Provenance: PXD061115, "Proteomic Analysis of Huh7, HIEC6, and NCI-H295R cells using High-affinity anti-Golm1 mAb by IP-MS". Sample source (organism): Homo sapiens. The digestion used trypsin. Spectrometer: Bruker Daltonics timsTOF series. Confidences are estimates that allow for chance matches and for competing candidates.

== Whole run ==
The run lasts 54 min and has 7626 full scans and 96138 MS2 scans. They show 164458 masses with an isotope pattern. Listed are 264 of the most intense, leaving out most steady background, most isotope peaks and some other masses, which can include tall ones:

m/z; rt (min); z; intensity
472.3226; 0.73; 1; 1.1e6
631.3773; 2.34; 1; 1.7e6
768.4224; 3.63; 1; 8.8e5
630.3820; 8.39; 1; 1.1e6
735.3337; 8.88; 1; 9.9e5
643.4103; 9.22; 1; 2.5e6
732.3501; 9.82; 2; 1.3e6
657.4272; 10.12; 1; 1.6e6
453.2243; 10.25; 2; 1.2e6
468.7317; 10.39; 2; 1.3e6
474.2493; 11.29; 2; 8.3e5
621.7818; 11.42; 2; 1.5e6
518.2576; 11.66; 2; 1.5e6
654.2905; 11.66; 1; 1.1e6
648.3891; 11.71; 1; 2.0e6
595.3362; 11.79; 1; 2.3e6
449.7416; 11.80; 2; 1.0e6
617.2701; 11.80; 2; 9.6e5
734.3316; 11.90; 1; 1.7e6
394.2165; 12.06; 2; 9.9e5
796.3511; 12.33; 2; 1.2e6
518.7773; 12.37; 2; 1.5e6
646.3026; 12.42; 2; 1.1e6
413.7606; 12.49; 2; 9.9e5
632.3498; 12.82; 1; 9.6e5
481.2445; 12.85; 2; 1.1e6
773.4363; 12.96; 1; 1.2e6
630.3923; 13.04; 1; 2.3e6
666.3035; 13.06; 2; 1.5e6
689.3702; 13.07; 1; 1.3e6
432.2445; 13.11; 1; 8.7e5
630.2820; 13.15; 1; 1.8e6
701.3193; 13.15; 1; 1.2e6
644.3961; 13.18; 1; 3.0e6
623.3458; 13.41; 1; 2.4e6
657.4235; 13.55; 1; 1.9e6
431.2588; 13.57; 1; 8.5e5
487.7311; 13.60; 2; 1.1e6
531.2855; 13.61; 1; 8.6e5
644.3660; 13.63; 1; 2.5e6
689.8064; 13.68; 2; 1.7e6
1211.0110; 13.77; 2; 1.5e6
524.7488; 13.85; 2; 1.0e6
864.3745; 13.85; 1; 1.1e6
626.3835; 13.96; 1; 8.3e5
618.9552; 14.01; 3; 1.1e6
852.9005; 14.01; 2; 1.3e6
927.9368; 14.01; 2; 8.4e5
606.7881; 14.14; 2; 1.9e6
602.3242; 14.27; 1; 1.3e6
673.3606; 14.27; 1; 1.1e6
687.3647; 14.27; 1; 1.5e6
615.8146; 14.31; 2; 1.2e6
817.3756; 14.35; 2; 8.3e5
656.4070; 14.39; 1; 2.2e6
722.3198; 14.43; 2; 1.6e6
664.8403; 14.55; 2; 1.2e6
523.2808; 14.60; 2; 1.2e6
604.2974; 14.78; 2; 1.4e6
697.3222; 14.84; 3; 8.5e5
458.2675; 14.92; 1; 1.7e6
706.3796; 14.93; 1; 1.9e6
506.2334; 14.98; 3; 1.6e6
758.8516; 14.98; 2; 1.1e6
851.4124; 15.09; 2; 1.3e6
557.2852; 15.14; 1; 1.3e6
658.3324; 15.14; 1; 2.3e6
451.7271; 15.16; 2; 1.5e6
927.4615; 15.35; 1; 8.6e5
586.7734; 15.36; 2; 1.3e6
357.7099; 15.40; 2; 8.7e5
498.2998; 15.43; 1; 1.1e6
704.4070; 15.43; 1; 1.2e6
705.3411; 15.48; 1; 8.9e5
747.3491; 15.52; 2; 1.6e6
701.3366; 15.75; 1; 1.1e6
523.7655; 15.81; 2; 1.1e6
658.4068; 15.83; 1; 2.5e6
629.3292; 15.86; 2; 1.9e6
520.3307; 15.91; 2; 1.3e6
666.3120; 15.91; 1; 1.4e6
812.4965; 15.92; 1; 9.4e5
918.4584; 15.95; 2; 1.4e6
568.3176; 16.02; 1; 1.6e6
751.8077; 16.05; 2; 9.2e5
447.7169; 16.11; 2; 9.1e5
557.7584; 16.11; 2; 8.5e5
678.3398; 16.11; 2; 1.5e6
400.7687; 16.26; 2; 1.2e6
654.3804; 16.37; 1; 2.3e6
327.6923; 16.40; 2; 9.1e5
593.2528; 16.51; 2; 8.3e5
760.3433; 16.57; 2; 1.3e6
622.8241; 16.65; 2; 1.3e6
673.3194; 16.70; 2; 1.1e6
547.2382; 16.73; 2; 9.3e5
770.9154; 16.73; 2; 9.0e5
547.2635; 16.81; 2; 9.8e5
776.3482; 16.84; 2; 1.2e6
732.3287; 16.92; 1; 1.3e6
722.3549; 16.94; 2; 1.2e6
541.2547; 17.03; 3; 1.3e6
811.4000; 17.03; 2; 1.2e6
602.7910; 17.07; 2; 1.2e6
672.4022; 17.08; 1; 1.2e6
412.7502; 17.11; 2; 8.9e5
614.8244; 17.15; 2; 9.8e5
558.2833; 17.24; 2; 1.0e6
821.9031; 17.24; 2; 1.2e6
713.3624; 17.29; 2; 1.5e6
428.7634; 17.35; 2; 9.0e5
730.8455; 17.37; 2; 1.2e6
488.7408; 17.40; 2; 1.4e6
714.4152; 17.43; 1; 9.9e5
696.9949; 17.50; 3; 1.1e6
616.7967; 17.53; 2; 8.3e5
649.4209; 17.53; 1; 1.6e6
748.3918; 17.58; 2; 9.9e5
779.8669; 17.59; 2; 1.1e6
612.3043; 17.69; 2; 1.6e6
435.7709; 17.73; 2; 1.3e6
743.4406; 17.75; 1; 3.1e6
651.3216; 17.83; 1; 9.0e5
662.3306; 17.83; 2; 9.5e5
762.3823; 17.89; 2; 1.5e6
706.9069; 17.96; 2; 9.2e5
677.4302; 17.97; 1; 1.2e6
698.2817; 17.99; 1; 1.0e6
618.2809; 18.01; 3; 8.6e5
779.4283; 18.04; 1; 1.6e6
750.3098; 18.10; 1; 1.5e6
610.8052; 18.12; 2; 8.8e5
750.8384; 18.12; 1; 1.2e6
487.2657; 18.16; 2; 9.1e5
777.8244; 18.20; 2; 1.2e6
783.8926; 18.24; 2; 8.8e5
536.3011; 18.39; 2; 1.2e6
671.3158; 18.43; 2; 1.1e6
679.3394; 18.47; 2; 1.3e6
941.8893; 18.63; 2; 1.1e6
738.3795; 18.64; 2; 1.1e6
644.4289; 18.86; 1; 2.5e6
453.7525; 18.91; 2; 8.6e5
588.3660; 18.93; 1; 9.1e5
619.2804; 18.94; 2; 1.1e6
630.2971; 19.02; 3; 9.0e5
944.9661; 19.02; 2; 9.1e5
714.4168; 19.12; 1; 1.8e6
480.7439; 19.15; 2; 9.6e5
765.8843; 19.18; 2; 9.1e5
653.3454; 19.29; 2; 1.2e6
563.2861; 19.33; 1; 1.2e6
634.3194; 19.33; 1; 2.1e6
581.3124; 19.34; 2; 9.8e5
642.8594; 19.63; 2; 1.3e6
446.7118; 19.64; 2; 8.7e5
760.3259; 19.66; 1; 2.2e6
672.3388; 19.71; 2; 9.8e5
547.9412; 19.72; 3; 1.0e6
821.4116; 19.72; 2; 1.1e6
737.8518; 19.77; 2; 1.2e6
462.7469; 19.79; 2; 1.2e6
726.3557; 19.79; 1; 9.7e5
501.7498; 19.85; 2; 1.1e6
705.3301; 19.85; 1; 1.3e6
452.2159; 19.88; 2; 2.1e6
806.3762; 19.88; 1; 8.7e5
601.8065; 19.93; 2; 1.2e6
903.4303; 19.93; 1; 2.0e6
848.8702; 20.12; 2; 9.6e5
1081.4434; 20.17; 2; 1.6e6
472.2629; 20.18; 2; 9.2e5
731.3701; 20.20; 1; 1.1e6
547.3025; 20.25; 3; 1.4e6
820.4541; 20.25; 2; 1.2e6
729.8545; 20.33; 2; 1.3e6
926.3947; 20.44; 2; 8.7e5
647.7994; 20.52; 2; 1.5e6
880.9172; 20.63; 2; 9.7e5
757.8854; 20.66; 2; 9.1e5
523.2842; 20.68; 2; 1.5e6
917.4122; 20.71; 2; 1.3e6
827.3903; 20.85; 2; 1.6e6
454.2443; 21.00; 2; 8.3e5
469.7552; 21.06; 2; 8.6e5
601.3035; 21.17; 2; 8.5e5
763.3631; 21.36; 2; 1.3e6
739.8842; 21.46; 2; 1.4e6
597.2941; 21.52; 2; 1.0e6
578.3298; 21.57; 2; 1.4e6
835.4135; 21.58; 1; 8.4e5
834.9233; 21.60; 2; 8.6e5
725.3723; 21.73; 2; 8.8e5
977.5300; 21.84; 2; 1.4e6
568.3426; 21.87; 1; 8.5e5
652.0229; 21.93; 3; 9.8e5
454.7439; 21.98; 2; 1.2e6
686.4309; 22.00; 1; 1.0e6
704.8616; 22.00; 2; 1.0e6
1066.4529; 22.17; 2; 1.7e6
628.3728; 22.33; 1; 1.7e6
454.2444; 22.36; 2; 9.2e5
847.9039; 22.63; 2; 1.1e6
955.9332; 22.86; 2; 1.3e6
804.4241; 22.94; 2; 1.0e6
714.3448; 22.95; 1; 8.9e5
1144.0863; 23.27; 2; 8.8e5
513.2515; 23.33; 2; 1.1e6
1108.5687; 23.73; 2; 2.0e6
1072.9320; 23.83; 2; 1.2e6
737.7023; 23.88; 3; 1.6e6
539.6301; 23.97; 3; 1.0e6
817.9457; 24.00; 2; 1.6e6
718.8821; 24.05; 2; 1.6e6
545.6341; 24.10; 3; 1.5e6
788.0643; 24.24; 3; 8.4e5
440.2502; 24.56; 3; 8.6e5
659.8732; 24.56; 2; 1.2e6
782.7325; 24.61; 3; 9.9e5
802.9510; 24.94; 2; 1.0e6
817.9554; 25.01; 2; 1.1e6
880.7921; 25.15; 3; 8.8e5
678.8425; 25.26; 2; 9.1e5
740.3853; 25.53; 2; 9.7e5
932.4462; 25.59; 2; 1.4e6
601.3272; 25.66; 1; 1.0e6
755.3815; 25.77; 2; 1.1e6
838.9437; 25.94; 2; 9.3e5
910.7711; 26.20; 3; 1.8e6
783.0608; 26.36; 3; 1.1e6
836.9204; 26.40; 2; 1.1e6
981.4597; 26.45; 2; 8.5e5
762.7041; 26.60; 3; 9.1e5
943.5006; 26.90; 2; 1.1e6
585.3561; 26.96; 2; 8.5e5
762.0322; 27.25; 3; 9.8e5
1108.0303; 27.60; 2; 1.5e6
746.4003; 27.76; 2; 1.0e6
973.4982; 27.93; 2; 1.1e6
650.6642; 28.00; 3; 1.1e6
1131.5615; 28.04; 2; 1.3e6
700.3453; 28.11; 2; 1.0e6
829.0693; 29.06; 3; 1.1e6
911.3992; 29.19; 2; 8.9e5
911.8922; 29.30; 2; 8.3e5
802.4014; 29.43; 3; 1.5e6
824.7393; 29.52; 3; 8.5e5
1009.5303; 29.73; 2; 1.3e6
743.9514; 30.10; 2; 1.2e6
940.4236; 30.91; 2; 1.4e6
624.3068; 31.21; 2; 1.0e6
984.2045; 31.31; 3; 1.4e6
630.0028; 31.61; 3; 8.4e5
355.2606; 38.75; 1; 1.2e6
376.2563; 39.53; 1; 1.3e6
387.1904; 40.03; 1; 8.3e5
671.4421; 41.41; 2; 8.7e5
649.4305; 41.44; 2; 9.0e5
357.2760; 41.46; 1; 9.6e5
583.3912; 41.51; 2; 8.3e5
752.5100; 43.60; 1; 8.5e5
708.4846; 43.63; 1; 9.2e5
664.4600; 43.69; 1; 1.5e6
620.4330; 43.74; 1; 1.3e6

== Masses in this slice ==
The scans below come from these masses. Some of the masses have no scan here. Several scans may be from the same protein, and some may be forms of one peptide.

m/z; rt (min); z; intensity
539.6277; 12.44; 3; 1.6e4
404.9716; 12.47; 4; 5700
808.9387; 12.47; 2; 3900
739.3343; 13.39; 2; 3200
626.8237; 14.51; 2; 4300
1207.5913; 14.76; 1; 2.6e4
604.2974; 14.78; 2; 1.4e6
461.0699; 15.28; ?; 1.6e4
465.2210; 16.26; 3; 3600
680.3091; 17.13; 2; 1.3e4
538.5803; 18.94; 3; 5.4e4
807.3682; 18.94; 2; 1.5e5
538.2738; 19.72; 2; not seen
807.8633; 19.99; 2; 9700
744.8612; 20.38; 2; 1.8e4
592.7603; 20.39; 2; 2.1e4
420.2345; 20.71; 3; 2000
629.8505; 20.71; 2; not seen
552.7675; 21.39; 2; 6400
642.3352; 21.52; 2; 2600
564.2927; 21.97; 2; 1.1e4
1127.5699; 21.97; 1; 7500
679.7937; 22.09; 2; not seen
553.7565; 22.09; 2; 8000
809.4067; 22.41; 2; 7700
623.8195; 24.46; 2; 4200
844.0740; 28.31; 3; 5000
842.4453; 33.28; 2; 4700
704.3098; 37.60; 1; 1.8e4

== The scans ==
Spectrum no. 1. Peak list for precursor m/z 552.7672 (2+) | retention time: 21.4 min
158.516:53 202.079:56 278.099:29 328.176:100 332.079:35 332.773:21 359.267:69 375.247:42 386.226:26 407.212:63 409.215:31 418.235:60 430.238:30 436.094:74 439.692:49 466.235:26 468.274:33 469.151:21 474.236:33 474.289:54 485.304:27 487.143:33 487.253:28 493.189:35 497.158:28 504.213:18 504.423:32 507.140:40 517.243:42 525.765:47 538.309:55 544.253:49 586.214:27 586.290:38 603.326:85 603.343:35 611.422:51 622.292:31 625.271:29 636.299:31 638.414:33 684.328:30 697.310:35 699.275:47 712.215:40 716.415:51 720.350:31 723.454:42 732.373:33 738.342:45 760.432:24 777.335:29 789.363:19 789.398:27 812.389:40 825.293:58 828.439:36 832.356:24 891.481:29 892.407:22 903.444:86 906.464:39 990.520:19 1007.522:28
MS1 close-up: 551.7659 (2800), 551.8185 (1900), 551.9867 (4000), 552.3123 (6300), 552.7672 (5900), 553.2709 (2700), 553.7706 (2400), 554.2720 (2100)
Peptide: SNNWEDLVK 0.90
Peak labels: y7+ (903.444), y3+ (359.267), b2+ (202.079), y4+ (474.289), prec-NH3++ (544.253), y5+ (603.343), y6+ (789.398)

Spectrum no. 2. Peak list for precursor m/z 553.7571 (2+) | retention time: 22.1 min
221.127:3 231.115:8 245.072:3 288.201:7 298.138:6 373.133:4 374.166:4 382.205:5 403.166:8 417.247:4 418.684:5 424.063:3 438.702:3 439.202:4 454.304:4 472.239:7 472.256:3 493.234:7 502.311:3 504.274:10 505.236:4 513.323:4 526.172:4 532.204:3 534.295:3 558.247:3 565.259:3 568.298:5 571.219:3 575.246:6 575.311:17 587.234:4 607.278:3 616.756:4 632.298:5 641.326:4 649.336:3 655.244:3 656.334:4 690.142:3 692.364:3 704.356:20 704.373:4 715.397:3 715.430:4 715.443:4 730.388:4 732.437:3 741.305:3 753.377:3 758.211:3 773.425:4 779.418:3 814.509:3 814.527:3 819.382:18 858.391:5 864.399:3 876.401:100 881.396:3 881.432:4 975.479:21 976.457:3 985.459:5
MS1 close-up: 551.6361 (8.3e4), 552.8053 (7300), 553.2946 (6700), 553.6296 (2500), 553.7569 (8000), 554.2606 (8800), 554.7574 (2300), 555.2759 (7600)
Peptide: MVGDEASELR 0.99
Peak labels: y8+ (876.401), y9+ (975.479), y6+ (704.356), y7+ (819.382), y5+ (575.311), y4+ (504.274), b4+ (403.166), b2+ (231.115), y2+ (288.201), y8-H2O+ (858.391), int GDEA (373.133), y3+ (417.247), y8++ (438.702), b5+ (532.204)

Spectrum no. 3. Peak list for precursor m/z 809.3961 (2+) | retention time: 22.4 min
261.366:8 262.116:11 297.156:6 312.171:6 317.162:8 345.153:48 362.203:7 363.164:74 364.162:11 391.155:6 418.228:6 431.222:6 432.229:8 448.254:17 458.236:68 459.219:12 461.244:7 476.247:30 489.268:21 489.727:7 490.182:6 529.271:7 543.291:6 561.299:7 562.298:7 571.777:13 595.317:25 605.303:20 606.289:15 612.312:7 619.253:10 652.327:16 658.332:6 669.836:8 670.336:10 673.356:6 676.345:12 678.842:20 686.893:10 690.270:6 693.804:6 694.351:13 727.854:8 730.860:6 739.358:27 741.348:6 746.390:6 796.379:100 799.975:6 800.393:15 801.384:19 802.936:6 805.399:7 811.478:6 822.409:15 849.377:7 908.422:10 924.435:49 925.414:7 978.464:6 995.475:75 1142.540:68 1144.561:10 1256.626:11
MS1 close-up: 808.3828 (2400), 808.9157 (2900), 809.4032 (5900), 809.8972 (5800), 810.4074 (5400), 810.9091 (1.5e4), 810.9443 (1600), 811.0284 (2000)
Peptide: FNTLFAQGSYAEAAK 0.99
Peak labels: y8+ (796.379), y10+ (995.475), b3+ (363.164), y11+ (1142.540), b4-H2O+ (458.236), y9+ (924.435), b3-H2O+ (345.153), b4+ (476.247), y7+ (739.358), y5+ (489.268), b5-H2O+ (605.303), y13++ (678.842), a4+ (448.254), y6+ (652.327), b5-NH3+ (606.289), b7+ (822.409), prec-H2O++ (800.393), b6+ (694.351), y11++ (571.777), b4-NH3+ (459.219), b6-H2O+ (676.345), b2+ (262.116), y13-H2O++ isotope (670.336), y13-H2O++ (669.836), y10-NH3++ (489.727), int TLF (362.203), y4+ (418.228)

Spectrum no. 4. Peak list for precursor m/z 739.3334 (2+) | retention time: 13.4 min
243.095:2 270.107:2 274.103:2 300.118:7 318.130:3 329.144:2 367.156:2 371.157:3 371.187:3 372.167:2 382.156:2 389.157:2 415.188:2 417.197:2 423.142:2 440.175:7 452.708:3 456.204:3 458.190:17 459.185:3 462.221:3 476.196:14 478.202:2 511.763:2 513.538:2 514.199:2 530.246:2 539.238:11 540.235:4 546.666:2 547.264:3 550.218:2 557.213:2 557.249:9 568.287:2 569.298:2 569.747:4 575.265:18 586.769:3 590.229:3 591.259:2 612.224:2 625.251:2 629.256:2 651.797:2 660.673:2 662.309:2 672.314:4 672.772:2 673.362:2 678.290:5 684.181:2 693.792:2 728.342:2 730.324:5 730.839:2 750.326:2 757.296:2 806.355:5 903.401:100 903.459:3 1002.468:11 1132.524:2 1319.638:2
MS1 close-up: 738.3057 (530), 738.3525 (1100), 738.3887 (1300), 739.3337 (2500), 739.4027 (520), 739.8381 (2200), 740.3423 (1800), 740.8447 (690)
Peptide: SASTEVPGASEDAEK 0.90
Peak labels: y9+ (903.401), b6+ (575.265), b5-H2O+ (458.190), b5+ (476.196), y10+ (1002.468), b6-H2O+ (557.249), int STE-H2O (300.118), y6+ (678.290), prec-H2O++ (730.324), y8+ (806.355), b7+ (672.314), int STE (318.130), y4+ (462.221), b4-H2O+ (329.144), int STEV (417.197), y5+ (591.259)

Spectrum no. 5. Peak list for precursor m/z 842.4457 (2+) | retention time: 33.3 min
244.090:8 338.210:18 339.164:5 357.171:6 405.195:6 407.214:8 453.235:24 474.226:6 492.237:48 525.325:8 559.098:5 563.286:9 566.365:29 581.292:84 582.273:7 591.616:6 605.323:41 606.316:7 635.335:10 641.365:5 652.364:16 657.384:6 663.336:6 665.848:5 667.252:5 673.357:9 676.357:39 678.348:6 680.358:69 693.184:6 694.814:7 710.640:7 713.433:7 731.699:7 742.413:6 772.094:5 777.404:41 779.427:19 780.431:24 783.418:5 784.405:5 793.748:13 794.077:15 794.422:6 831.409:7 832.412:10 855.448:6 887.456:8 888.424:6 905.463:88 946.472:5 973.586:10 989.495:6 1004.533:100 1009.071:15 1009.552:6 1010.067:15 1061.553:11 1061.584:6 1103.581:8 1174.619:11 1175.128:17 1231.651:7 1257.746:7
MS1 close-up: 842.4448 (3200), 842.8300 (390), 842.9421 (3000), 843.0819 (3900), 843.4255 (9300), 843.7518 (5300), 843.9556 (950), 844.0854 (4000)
Peptide: [-17.0265]-QLIDQVVQTALSETR 0.99
Peak labels: y9+ (1004.533), y8+ (905.463), b5+ (581.292), b6+ (680.358), y4+ (492.237), y7+ (777.404), y5+ (605.323), y6+ (676.357), b4+ (453.235), b7+ (779.427), b3+ (338.210), a6+ (652.364), b10-H2O+ (1061.553), b5-H2O+ (563.286), int DQ (244.090), y8-H2O+ (887.456), y11+ (1231.651), b6-NH3+ (663.336), y4-H2O+ (474.226)

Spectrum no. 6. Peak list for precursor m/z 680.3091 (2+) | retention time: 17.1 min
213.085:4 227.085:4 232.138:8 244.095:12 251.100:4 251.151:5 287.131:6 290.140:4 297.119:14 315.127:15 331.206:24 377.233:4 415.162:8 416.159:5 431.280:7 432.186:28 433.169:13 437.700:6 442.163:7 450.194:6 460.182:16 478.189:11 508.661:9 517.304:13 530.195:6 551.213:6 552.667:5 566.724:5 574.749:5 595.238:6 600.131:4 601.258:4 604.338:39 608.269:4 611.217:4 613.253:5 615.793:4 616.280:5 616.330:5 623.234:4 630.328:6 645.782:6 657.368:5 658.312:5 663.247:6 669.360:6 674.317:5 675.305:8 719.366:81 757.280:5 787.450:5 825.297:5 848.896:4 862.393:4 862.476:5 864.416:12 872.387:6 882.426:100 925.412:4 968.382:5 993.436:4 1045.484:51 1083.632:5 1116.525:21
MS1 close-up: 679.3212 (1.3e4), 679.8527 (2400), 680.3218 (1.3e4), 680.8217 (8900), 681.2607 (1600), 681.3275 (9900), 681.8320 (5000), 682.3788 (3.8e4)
Peptide: ENAYYDSSVVGR 0.99
Peak labels: y8+ (882.426), y7+ (719.366), y9+ (1045.484), y6+ (604.338), y3+ (331.206), y10+ (1116.525), b4-H2O+ (460.182), b3+ (315.127), b3-H2O+ (297.119), y5+ (517.304), b2+ (244.095), y8-H2O+ (864.416), b4+ (478.189), y2+ (232.138), a3+ (287.131), a4+ (450.194), b7-H2O+ (825.297), y11++ (615.793), b5-H2O+ (623.234)

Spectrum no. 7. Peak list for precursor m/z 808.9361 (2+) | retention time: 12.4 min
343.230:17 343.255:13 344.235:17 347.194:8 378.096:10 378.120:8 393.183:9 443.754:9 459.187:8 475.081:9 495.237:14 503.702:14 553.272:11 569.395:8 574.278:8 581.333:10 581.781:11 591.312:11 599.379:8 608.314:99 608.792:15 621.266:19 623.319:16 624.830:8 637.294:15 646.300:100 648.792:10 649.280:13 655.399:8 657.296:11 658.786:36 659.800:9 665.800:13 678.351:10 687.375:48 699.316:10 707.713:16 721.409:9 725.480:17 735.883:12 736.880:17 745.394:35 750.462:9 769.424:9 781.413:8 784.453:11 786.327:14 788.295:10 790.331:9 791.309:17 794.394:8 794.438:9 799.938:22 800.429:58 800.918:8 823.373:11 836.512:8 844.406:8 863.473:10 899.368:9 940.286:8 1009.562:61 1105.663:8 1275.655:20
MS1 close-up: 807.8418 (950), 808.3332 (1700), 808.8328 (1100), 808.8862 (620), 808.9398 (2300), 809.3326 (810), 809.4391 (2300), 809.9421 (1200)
Peptide: KDHNIPQESPKPVK 0.90
Peak labels: b5+ (608.314), y9+ (1009.562), prec-NH3++ (800.429), y12++ (687.375), prec-H2O++ (799.938), y3+ (343.230), b4+ (495.237), b13++ (735.883), y7+ (784.453), y6+ (655.399)

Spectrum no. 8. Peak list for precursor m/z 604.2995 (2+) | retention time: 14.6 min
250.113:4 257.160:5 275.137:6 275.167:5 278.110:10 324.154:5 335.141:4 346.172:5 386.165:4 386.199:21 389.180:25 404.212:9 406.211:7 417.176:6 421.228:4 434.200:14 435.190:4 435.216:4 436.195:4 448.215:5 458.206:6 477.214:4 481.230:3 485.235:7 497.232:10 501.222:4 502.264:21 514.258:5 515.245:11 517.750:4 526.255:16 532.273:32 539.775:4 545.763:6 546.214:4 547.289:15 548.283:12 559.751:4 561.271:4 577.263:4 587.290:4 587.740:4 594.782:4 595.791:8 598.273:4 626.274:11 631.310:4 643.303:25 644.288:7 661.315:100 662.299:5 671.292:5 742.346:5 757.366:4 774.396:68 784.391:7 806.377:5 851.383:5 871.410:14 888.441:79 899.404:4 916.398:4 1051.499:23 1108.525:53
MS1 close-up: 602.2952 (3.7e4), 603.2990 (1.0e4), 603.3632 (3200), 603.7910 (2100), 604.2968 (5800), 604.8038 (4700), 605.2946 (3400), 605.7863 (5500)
Peptide: VGYNIEQEQK 0.99
Peak labels: y5+ (661.315), y7+ (888.441), y6+ (774.396), y9+ (1108.525), y4+ (532.273), y5-H2O+ (643.303), y8+ (1051.499), y3-H2O+ (386.199), y8++ (526.255), b5+ (547.289), y7-NH3+ (871.410), b4+ (434.200), y4-NH3+ (515.245), int YN (278.110), y3+ (404.212), prec-NH3++ (595.791), y5-NH3+ (644.288), int NIEQ (485.235), y9-H2O++ (545.763), b4-NH3+ (417.176), int GYNI (448.215), y2-H2O+ (257.160), y2+ (275.167), y4-H2O+ (514.258), y6-NH3+ (757.366), int QEQ (386.165), b8-NH3+ (916.398)

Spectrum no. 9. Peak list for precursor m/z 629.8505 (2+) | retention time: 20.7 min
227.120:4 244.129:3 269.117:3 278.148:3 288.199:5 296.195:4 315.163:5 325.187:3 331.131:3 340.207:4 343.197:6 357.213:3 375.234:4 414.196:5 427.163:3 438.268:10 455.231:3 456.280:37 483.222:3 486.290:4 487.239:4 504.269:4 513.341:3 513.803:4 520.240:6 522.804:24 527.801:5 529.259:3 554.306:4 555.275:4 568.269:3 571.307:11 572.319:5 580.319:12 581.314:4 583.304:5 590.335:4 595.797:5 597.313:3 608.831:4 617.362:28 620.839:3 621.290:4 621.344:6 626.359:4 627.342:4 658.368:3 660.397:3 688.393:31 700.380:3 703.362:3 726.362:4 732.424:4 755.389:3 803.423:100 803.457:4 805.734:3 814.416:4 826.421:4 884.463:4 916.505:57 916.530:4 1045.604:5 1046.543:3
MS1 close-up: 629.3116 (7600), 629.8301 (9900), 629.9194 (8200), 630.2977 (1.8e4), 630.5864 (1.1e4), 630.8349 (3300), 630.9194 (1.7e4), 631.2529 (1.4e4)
Peptide: VDKLDALESLR 0.99
Peak labels: y7+ (803.423), y8+ (916.505), b4+ (456.280), y6+ (688.393), y5+ (617.362), y9++ (522.804), y10++ (580.319), b5+ (571.307), b4-H2O+ (438.268), prec-NH3++ (621.344), b3+ (343.197), y2+ (288.199), y9-H2O++ (513.803), y4+ (504.269), y3+ (375.234), b8+ (884.463), b3-H2O+ (325.187), int DKL (357.213), prec-H2O++ (620.839), int DK (244.129)

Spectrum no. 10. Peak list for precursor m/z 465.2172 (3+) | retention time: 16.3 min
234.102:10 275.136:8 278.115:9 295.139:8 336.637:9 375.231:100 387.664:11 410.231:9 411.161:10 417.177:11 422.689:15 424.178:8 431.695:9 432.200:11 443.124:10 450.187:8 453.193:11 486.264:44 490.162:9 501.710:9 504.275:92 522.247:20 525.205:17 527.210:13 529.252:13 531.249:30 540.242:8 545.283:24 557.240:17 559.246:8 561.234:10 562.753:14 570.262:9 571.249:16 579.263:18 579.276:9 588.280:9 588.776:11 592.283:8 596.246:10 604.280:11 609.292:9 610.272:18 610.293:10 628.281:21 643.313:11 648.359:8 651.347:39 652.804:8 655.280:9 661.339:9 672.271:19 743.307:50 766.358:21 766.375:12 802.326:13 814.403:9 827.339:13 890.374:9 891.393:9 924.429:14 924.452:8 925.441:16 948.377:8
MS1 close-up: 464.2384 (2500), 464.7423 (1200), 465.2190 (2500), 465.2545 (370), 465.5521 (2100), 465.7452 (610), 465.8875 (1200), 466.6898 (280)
Peptide: AFNHSADFETVR 0.99
Peak labels: y3+ (375.231), y4+ (504.275), b7+ (743.307), y4-H2O+ (486.264), y5+ (651.347), y9++ (531.249), b6+ (628.281), y9-H2O++ (522.247), b11++ (610.272), b5+ (557.240), a5+ (529.252), y6+ (766.375), b4-NH3+ (453.193), int HSAD (411.161), y10++ (588.280), b9-NH3++ (501.710), b8+ (890.374), y10-H2O++ (579.276), y11-H2O++ (652.804), y8+ (924.452)

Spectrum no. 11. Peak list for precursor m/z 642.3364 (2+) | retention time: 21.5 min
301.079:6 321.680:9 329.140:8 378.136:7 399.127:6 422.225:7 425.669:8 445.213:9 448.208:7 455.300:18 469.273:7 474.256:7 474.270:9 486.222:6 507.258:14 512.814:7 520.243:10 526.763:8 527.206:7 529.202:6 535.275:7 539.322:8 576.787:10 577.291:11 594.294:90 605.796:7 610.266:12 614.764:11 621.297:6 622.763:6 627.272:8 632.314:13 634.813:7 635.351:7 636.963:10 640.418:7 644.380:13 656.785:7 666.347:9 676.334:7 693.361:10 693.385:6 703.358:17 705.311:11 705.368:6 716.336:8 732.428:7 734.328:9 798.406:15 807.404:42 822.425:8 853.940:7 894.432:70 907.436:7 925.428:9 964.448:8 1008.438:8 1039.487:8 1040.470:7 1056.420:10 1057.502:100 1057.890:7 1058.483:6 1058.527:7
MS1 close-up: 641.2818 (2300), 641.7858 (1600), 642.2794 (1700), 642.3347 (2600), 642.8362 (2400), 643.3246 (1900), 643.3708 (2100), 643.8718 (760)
Peptide: LLYSNVSNFAR 0.99
Peak labels: y9+ (1057.502), y5+ (594.294), y8+ (894.432), y7+ (807.404), y4+ (507.258), y10-H2O++ isotope (577.291), y6+ (693.361), y9-H2O++ (520.243), y10-H2O++ (576.787), y9-H2O+ (1039.487), y6-NH3+ (676.334), y9-NH3+ (1040.470)

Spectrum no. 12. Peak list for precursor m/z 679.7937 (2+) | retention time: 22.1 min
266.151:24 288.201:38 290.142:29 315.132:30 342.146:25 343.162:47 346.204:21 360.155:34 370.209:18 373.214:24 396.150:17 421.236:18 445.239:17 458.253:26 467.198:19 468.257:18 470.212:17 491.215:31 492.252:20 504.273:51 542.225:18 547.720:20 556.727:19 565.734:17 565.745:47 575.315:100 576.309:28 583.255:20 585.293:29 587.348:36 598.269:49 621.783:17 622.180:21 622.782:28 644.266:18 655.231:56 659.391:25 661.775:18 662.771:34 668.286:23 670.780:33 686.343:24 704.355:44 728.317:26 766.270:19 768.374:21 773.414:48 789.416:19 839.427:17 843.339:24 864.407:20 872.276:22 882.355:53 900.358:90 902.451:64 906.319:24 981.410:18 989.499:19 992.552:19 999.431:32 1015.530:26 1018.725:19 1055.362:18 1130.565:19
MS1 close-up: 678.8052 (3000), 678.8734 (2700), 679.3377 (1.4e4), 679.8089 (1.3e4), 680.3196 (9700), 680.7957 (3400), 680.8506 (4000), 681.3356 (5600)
Compared with scan 2, the neutral mass is about 252.07 Da heavier. Shared peaks include scan 2's y2+, y4+, y5+ and y6+. Shifted by that mass: scan 2's b4+ to 655.231 (b6+ here).
Peptide: DLMVGDEASELR with an aluminium ion in place of three protons (+23.958 Da); the site is not settled 0.90
Peak labels: y5+ (575.315), y8+ (900.358), b6+ (655.231), y8-H2O+ (882.355), y4+ (504.273), y10++ (565.745), y6+ (704.355), y2+ (288.201), b3+ (360.155), prec-H2O++ (670.780), y9+ (999.431), y9-H2O++ (491.215), b3-H2O+ (342.146), y7+ (843.339), y6-H2O+ (686.343), y10-H2O++ (556.727), b7-H2O+ (766.270), y9-H2O+ (981.410)

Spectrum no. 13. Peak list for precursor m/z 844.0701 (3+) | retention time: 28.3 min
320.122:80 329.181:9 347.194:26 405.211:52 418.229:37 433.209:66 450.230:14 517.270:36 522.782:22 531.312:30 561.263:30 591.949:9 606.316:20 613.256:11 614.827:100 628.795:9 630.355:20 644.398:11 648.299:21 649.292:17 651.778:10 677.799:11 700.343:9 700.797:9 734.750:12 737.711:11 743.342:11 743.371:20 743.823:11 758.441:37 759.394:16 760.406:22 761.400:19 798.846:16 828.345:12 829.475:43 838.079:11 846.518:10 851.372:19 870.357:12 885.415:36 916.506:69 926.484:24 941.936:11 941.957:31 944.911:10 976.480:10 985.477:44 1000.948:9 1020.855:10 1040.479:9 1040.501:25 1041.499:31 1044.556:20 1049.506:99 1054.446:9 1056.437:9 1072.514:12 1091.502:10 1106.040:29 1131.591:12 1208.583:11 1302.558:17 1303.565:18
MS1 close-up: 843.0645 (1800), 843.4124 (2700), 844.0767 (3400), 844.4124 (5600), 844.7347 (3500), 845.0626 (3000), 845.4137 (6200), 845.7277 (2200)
Peptide: no confident match

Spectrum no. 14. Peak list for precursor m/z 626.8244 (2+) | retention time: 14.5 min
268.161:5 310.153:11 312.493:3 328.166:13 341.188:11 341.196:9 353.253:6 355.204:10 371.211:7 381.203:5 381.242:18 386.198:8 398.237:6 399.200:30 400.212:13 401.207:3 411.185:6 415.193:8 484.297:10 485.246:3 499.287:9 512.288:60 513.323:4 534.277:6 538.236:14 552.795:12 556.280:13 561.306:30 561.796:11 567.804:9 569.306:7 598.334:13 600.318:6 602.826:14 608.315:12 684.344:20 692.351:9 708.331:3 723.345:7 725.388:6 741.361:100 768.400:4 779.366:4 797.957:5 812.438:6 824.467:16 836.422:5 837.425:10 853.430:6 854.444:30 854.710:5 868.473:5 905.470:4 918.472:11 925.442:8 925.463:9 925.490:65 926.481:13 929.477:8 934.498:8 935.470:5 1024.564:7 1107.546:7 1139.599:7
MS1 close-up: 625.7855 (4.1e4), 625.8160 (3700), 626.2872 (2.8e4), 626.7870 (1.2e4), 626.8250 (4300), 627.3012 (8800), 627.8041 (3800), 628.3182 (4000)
Peptide: MPVALGGAASGHGK 0.99
Peak labels: y9+ (741.361), y11+ (925.490), b5+ (512.288), b4+ (399.200), y10+ (854.444), y13++ (561.306), y8+ (684.344), b3+ (328.166), y6+ (556.280), y13-NH3++ (552.795), b7-H2O+ (608.315), b3-H2O+ (310.153), b10-H2O+ (837.425), a5+ (484.297), y3+ (341.196), y12+ (1024.564), a4+ (371.211), y9-H2O+ (723.345), b6+ (569.306), y10-H2O+ (836.422), b9+ (768.400), y5+ (485.246)

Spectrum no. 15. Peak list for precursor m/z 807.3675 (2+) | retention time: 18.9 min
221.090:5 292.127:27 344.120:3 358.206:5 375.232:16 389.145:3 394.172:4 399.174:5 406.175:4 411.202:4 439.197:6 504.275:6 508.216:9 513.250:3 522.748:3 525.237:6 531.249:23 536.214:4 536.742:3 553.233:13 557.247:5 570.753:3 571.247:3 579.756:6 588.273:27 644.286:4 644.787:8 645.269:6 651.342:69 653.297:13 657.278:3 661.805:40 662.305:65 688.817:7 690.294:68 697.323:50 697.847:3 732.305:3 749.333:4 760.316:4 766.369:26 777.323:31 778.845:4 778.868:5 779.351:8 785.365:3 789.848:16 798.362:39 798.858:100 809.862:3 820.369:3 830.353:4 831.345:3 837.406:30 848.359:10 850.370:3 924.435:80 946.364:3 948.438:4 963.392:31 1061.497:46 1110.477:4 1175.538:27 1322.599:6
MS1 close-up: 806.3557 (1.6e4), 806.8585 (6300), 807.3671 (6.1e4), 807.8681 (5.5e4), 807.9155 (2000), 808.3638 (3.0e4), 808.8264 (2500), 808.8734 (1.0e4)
Relative to scan 10, this peptide measures about 220.09 Da heavier. Shared peaks include that scan's y3+, y4+, y5+, y6+, y8+, y9++ and y10++. Moved by the same mass: that scan's b5+ to 777.323 (b7+ here), b6+ to 848.359 (b8+ here), b7+ to 963.392 (b9+ here).
Peptide: GYAFNHSADFETVR 0.99
Peak labels: prec-NH3++ (798.858), y8+ (924.435), y5+ (651.342), b6+ (690.294), y11++ isotope (662.305), y12++ (697.323), y9+ (1061.497), y11++ (661.805), prec-H2O++ (798.362), b7+ (777.323), b9+ (963.392), y7+ (837.406), b3+ (292.127), y10++ (588.273), y10+ (1175.538), y6+ (766.369), y9++ (531.249), y3+ (375.232), b5+ (553.233), y11-NH3++ (653.297), b8+ (848.359), y13++ isotope (779.351), y12-NH3++ (688.817), b4+ (439.197), y4+ (504.275), y10-NH3++ (579.756), y11+ (1322.599), int FNH (399.174), y3-NH3+ (358.206), b2+ (221.090), y13++ (778.845), b5-NH3+ (536.214), a4+ (411.202), y6-NH3+ (749.333), b8-H2O+ (830.353), y7-NH3+ (820.369), b8-NH3+ (831.345), b9-NH3+ (946.364)

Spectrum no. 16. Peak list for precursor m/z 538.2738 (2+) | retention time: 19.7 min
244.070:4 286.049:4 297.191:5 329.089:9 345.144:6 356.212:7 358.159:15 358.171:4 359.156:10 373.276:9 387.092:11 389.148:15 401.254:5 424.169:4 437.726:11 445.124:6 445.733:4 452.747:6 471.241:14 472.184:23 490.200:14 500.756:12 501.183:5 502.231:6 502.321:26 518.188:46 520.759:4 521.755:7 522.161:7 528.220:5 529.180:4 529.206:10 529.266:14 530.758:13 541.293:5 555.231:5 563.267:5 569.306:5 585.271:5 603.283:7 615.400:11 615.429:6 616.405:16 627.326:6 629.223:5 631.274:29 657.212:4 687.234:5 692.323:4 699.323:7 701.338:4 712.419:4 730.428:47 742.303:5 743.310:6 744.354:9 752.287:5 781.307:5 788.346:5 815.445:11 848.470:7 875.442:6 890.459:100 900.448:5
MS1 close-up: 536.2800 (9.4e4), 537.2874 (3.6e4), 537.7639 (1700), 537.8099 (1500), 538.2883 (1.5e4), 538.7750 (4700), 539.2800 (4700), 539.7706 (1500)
Peptide: GQC[+57.0215]DLELIK 0.99
Peak labels: y7+ (890.459), y6+ (730.428), int C[+57.0215]DLE (518.188), y4+ (502.321), int DLE (358.159), int C[+57.0215]DL (389.148), prec-H2O++ (529.266), int DLEL (471.241), y8-H2O++ (500.756), y5+ (615.400), y3+ (373.276), b3-NH3+ (329.089), y6-H2O+ (712.419), y7++ (445.733)

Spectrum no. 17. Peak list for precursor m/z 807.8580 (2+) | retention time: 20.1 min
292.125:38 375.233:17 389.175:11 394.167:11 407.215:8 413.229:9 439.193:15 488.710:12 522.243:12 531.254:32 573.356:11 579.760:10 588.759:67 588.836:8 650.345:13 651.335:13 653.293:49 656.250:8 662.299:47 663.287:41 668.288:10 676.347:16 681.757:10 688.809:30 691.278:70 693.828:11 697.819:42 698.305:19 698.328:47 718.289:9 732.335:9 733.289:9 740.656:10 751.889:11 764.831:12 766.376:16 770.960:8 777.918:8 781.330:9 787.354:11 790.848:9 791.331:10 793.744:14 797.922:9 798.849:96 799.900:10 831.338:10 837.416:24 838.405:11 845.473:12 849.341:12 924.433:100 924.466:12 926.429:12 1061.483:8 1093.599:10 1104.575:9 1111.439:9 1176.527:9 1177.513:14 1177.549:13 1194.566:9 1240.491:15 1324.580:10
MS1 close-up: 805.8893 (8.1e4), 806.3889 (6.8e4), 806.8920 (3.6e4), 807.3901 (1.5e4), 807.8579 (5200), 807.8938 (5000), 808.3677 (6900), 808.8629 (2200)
Relative to scan 15, this peptide measures about 0.98 Da heavier. Shared peaks include that scan's b4+, y3+, y5+, y6+, y7+, y8+, y9+ and y9++. Moved by the same mass, divided by the ion's charge: scan 15's b6+ to 691.278, b8+ to 849.341, y10+ to 1176.527, y10++ to 588.759, y11++ to 662.299.
Peptide: GYAFN[+0.9840]HSADFETVR 0.99
Peak labels: y8+ (924.433), prec-H2O++ (798.849), b6+ (691.278), y10++ (588.759), y11-H2O++ (653.293), y11++ (662.299), y12++ (697.819), a6+ (663.287), b3+ (292.125), y9++ (531.254), y12-H2O++ (688.809), y7+ (837.416), y3+ (375.233), y6+ (766.376), b4+ (439.193), b11+ (1240.491), y5+ (651.335), y9-H2O++ (522.243), b8+ (849.341), y10-H2O++ (579.760), b8-H2O+ (831.338), b10+ (1111.439), y10+ (1176.527), y9+ (1061.483)

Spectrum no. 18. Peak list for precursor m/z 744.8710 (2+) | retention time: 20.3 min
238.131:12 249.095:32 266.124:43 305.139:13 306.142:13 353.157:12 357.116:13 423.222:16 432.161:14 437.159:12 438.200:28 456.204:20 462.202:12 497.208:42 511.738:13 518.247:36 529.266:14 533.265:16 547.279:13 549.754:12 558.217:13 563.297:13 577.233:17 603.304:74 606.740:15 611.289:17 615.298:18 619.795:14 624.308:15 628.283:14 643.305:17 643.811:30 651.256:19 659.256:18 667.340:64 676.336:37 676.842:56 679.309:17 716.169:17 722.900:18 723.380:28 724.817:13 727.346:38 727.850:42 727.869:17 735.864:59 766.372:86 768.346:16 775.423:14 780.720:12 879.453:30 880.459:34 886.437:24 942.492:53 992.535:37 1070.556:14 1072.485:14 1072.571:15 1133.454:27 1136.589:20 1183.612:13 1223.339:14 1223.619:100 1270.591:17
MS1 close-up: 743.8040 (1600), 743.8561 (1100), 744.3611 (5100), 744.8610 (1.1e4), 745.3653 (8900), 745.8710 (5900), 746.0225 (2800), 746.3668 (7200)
Peptide: HQSGSLLYGELER 0.99
Peak labels: y11+ (1223.619), y6+ (766.372), y5+ (603.304), y12-H2O++ (667.340), prec-H2O++ (735.864), y12++ isotope (676.842), b2+ (266.124), b5+ (497.208), y8+ (992.535), y12++ (676.336), y7+ isotope (880.459), b2-NH3+ (249.095), y7+ (879.453), b7+ (723.380), b8+ (886.437), y10+ (1136.589), b3+ (353.157), a2+ (238.131)

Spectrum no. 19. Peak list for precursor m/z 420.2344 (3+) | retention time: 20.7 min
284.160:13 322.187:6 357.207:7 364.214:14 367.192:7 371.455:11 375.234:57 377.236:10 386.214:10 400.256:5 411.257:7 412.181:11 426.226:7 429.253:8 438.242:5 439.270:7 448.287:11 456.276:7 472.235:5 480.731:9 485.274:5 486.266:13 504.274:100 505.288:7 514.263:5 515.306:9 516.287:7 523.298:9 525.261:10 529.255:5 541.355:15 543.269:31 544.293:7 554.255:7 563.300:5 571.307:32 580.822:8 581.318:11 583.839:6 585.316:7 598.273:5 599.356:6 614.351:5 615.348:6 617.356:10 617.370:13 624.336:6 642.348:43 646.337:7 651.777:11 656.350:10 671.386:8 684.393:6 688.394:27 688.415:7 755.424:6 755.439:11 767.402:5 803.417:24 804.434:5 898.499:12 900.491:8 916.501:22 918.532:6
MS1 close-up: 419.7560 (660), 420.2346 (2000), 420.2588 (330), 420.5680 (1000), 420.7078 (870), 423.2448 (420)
Same neutral mass as scan 9, in a different charge state and at about the same time. Recurring here: that scan's b4+, b5+, y3+, y4+, y5+, y6+, y7+ and y8+.
Peptide: VDKLDALESLR 0.99
Peak labels: y4+ (504.274), y3+ (375.234), b6+ (642.348), b5+ (571.307), y6+ (688.394), y7+ (803.417), y8+ (916.501), y4-H2O+ (486.266), y8-H2O+ (898.499), y5+ (617.356), b4+ (456.276), b6-H2O+ (624.336), y5-H2O+ (599.356), b7+ (755.424), int DKLD (472.235), a6+ (614.351)

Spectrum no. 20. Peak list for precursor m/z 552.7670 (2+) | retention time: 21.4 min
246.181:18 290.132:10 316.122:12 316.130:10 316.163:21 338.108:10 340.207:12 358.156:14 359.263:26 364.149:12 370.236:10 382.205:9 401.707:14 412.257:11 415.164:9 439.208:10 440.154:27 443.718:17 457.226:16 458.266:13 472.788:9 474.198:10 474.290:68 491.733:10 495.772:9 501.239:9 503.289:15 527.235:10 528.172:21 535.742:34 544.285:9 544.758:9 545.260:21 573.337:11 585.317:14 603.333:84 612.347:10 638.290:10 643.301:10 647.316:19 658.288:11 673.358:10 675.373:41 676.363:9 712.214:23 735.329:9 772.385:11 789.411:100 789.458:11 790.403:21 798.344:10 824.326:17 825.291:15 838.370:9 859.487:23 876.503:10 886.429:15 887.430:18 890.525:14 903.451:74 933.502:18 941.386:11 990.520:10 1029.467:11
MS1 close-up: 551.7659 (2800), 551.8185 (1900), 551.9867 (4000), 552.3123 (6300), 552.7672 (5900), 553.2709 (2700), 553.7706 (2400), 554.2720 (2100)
Same precursor as scan 1 and at about the same time. Shared peaks include scan 1's y3+, y4+, y5+, y6+ and y7+.
Peptide: SNNWEDLVK 0.99
Peak labels: y6+ (789.411), y5+ (603.333), y7+ (903.451), y4+ (474.290), y3+ (359.263), y2+ (246.181), y7-NH3++ (443.718), int EDLV (457.226), y7-NH3+ (886.429), y5-H2O+ (585.317), b3+ (316.122), b8-NH3+ (941.386), y6-NH3+ (772.385)

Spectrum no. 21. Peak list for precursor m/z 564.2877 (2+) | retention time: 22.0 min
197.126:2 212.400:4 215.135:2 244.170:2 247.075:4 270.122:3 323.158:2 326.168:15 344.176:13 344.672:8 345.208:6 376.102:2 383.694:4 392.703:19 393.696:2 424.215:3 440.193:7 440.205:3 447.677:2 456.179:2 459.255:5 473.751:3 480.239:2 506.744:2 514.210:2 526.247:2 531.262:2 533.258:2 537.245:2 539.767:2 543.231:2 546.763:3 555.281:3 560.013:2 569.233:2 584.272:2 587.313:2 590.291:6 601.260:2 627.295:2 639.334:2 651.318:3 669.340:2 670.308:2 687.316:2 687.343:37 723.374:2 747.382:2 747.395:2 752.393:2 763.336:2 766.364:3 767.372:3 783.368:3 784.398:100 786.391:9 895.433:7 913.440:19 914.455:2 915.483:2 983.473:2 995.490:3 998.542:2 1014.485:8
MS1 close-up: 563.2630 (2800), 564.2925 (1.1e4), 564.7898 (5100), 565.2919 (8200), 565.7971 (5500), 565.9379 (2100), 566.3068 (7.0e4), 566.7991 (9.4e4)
Peptide: LTEPPMNPTK 0.99
Peak labels: y7+ (784.398), y6+ (687.343), y8+ (913.440), y7++ (392.703), b3-H2O+ (326.168), b3+ (344.176), y9+ (1014.485), y8-H2O+ (895.433), int PPMN (440.193), y5+ (590.291), y3+ (345.208), y4+ (459.255), y7-H2O++ (383.694), y7-NH3+ (767.372), prec-H2O++ (555.281), b7+ (783.368), b6-H2O+ (651.318), b2-H2O+ (197.126), y6-NH3+ (670.308), y6-H2O+ (669.340), int PPMNP (537.245), b2+ (215.135)

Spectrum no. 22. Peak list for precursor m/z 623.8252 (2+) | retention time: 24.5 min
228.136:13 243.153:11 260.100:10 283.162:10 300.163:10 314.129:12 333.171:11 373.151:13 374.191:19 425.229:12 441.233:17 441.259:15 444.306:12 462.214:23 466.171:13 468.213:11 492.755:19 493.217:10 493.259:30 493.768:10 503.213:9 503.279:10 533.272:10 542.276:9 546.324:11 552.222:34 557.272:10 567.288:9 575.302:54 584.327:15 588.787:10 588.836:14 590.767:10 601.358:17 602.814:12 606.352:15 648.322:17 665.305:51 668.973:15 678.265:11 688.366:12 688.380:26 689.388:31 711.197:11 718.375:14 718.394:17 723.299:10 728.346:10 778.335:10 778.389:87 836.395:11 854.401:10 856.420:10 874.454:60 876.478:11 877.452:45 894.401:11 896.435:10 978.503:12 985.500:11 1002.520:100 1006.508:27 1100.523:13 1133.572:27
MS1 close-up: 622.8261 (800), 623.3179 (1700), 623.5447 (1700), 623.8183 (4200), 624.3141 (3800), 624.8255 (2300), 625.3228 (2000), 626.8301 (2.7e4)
Peptide: IMQWIIEGEK 0.99
Peak labels: y8+ (1002.520), y7+ (874.454), y5+ (575.302), y8-NH3++ (493.259), y9+ (1133.572), y6+ (688.380), y4+ (462.214), y8-H2O++ (492.755), b9+ (1100.523), y8-NH3+ (985.500), y3+ (333.171), y9++ (567.288)
Looks chimeric with: ELEVLLMC[+57.0215]NK [z=2] - y4+ (552.222), b5+ (584.327), y5+ (665.305), y6+ (778.389), y7+ (877.452)

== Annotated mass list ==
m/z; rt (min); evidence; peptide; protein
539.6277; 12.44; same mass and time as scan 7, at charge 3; KDHNIPQESPKPVK; MYH10 (or a close relative)
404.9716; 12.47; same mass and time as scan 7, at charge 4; KDHNIPQESPKPVK; MYH10 (or a close relative)
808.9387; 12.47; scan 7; KDHNIPQESPKPVK; MYH10 (or a close relative)
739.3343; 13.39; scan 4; SASTEVPGASEDAEK; AXIN1
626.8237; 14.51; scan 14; MPVALGGAASGHGK; AXIN1
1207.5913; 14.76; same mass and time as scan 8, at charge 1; VGYNIEQEQK; ACTR2
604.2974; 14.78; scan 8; VGYNIEQEQK; ACTR2
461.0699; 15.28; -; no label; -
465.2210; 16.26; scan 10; AFNHSADFETVR; ACTR2
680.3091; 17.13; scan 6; ENAYYDSSVVGR; CLTCL1
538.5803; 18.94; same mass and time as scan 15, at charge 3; GYAFNHSADFETVR; ACTR2
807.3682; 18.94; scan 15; GYAFNHSADFETVR; ACTR2
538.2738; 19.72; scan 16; GQC[+57.0215]DLELIK; CLTCL1
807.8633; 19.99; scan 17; GYAFN[+0.9840]HSADFETVR; ACTR2
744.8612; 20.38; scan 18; HQSGSLLYGELER; MYH10
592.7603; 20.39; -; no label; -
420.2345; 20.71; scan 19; VDKLDALESLR; CLTCL1
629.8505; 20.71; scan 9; VDKLDALESLR; CLTCL1
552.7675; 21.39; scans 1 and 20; SNNWEDLVK; CLTCL1
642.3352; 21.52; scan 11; LLYSNVSNFAR; CLTCL1
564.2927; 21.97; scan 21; LTEPPMNPTK; ACTR2
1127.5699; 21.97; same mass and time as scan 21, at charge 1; LTEPPMNPTK; ACTR2
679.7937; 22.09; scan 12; DLMVGDEASELR, carrying an aluminium ion in place of three protons (+23.958 Da) at an undetermined site; ACTR2
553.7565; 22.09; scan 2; MVGDEASELR; ACTR2
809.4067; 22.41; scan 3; FNTLFAQGSYAEAAK; CLTCL1
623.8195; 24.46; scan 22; IMQWIIEGEK; AXIN1
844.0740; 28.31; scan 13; no label; -
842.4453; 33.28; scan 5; [-17.0265]-QLIDQVVQTALSETR; CLTCL1
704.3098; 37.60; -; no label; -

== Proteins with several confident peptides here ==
- Scans 1, 3, 5, 6, 9, 11, 16, 19 and 20: 7 peptides of Clathrin heavy chain 2 (CLTCL1, P53675). These scans cover residues 368-382, 896-907, 924-932, 969-983, 1147-1155, 1216-1226 and 1610-1620 of its 1640 residues.
- Scans 2, 8, 10, 12, 15, 17 and 21: 6 peptides of Actin-related protein 2 (ACTR2, P61160). These scans cover residues 54-65, 109-118, 201-214 and 223-232 of its 394 residues.
- Scans 4, 14 and 22: 3 peptides of Axin-1 (AXIN1, O15169). These scans cover residues 502-515, 614-628 and 632-641 of its 862 residues.
- Scans 7 and 18: 2 peptides of Isoform 2 of Myosin-10 (MYH10, P35580-2). These scans cover residues 206-232 of its 1992 residues. 1 of the peptides could also come from a close relative.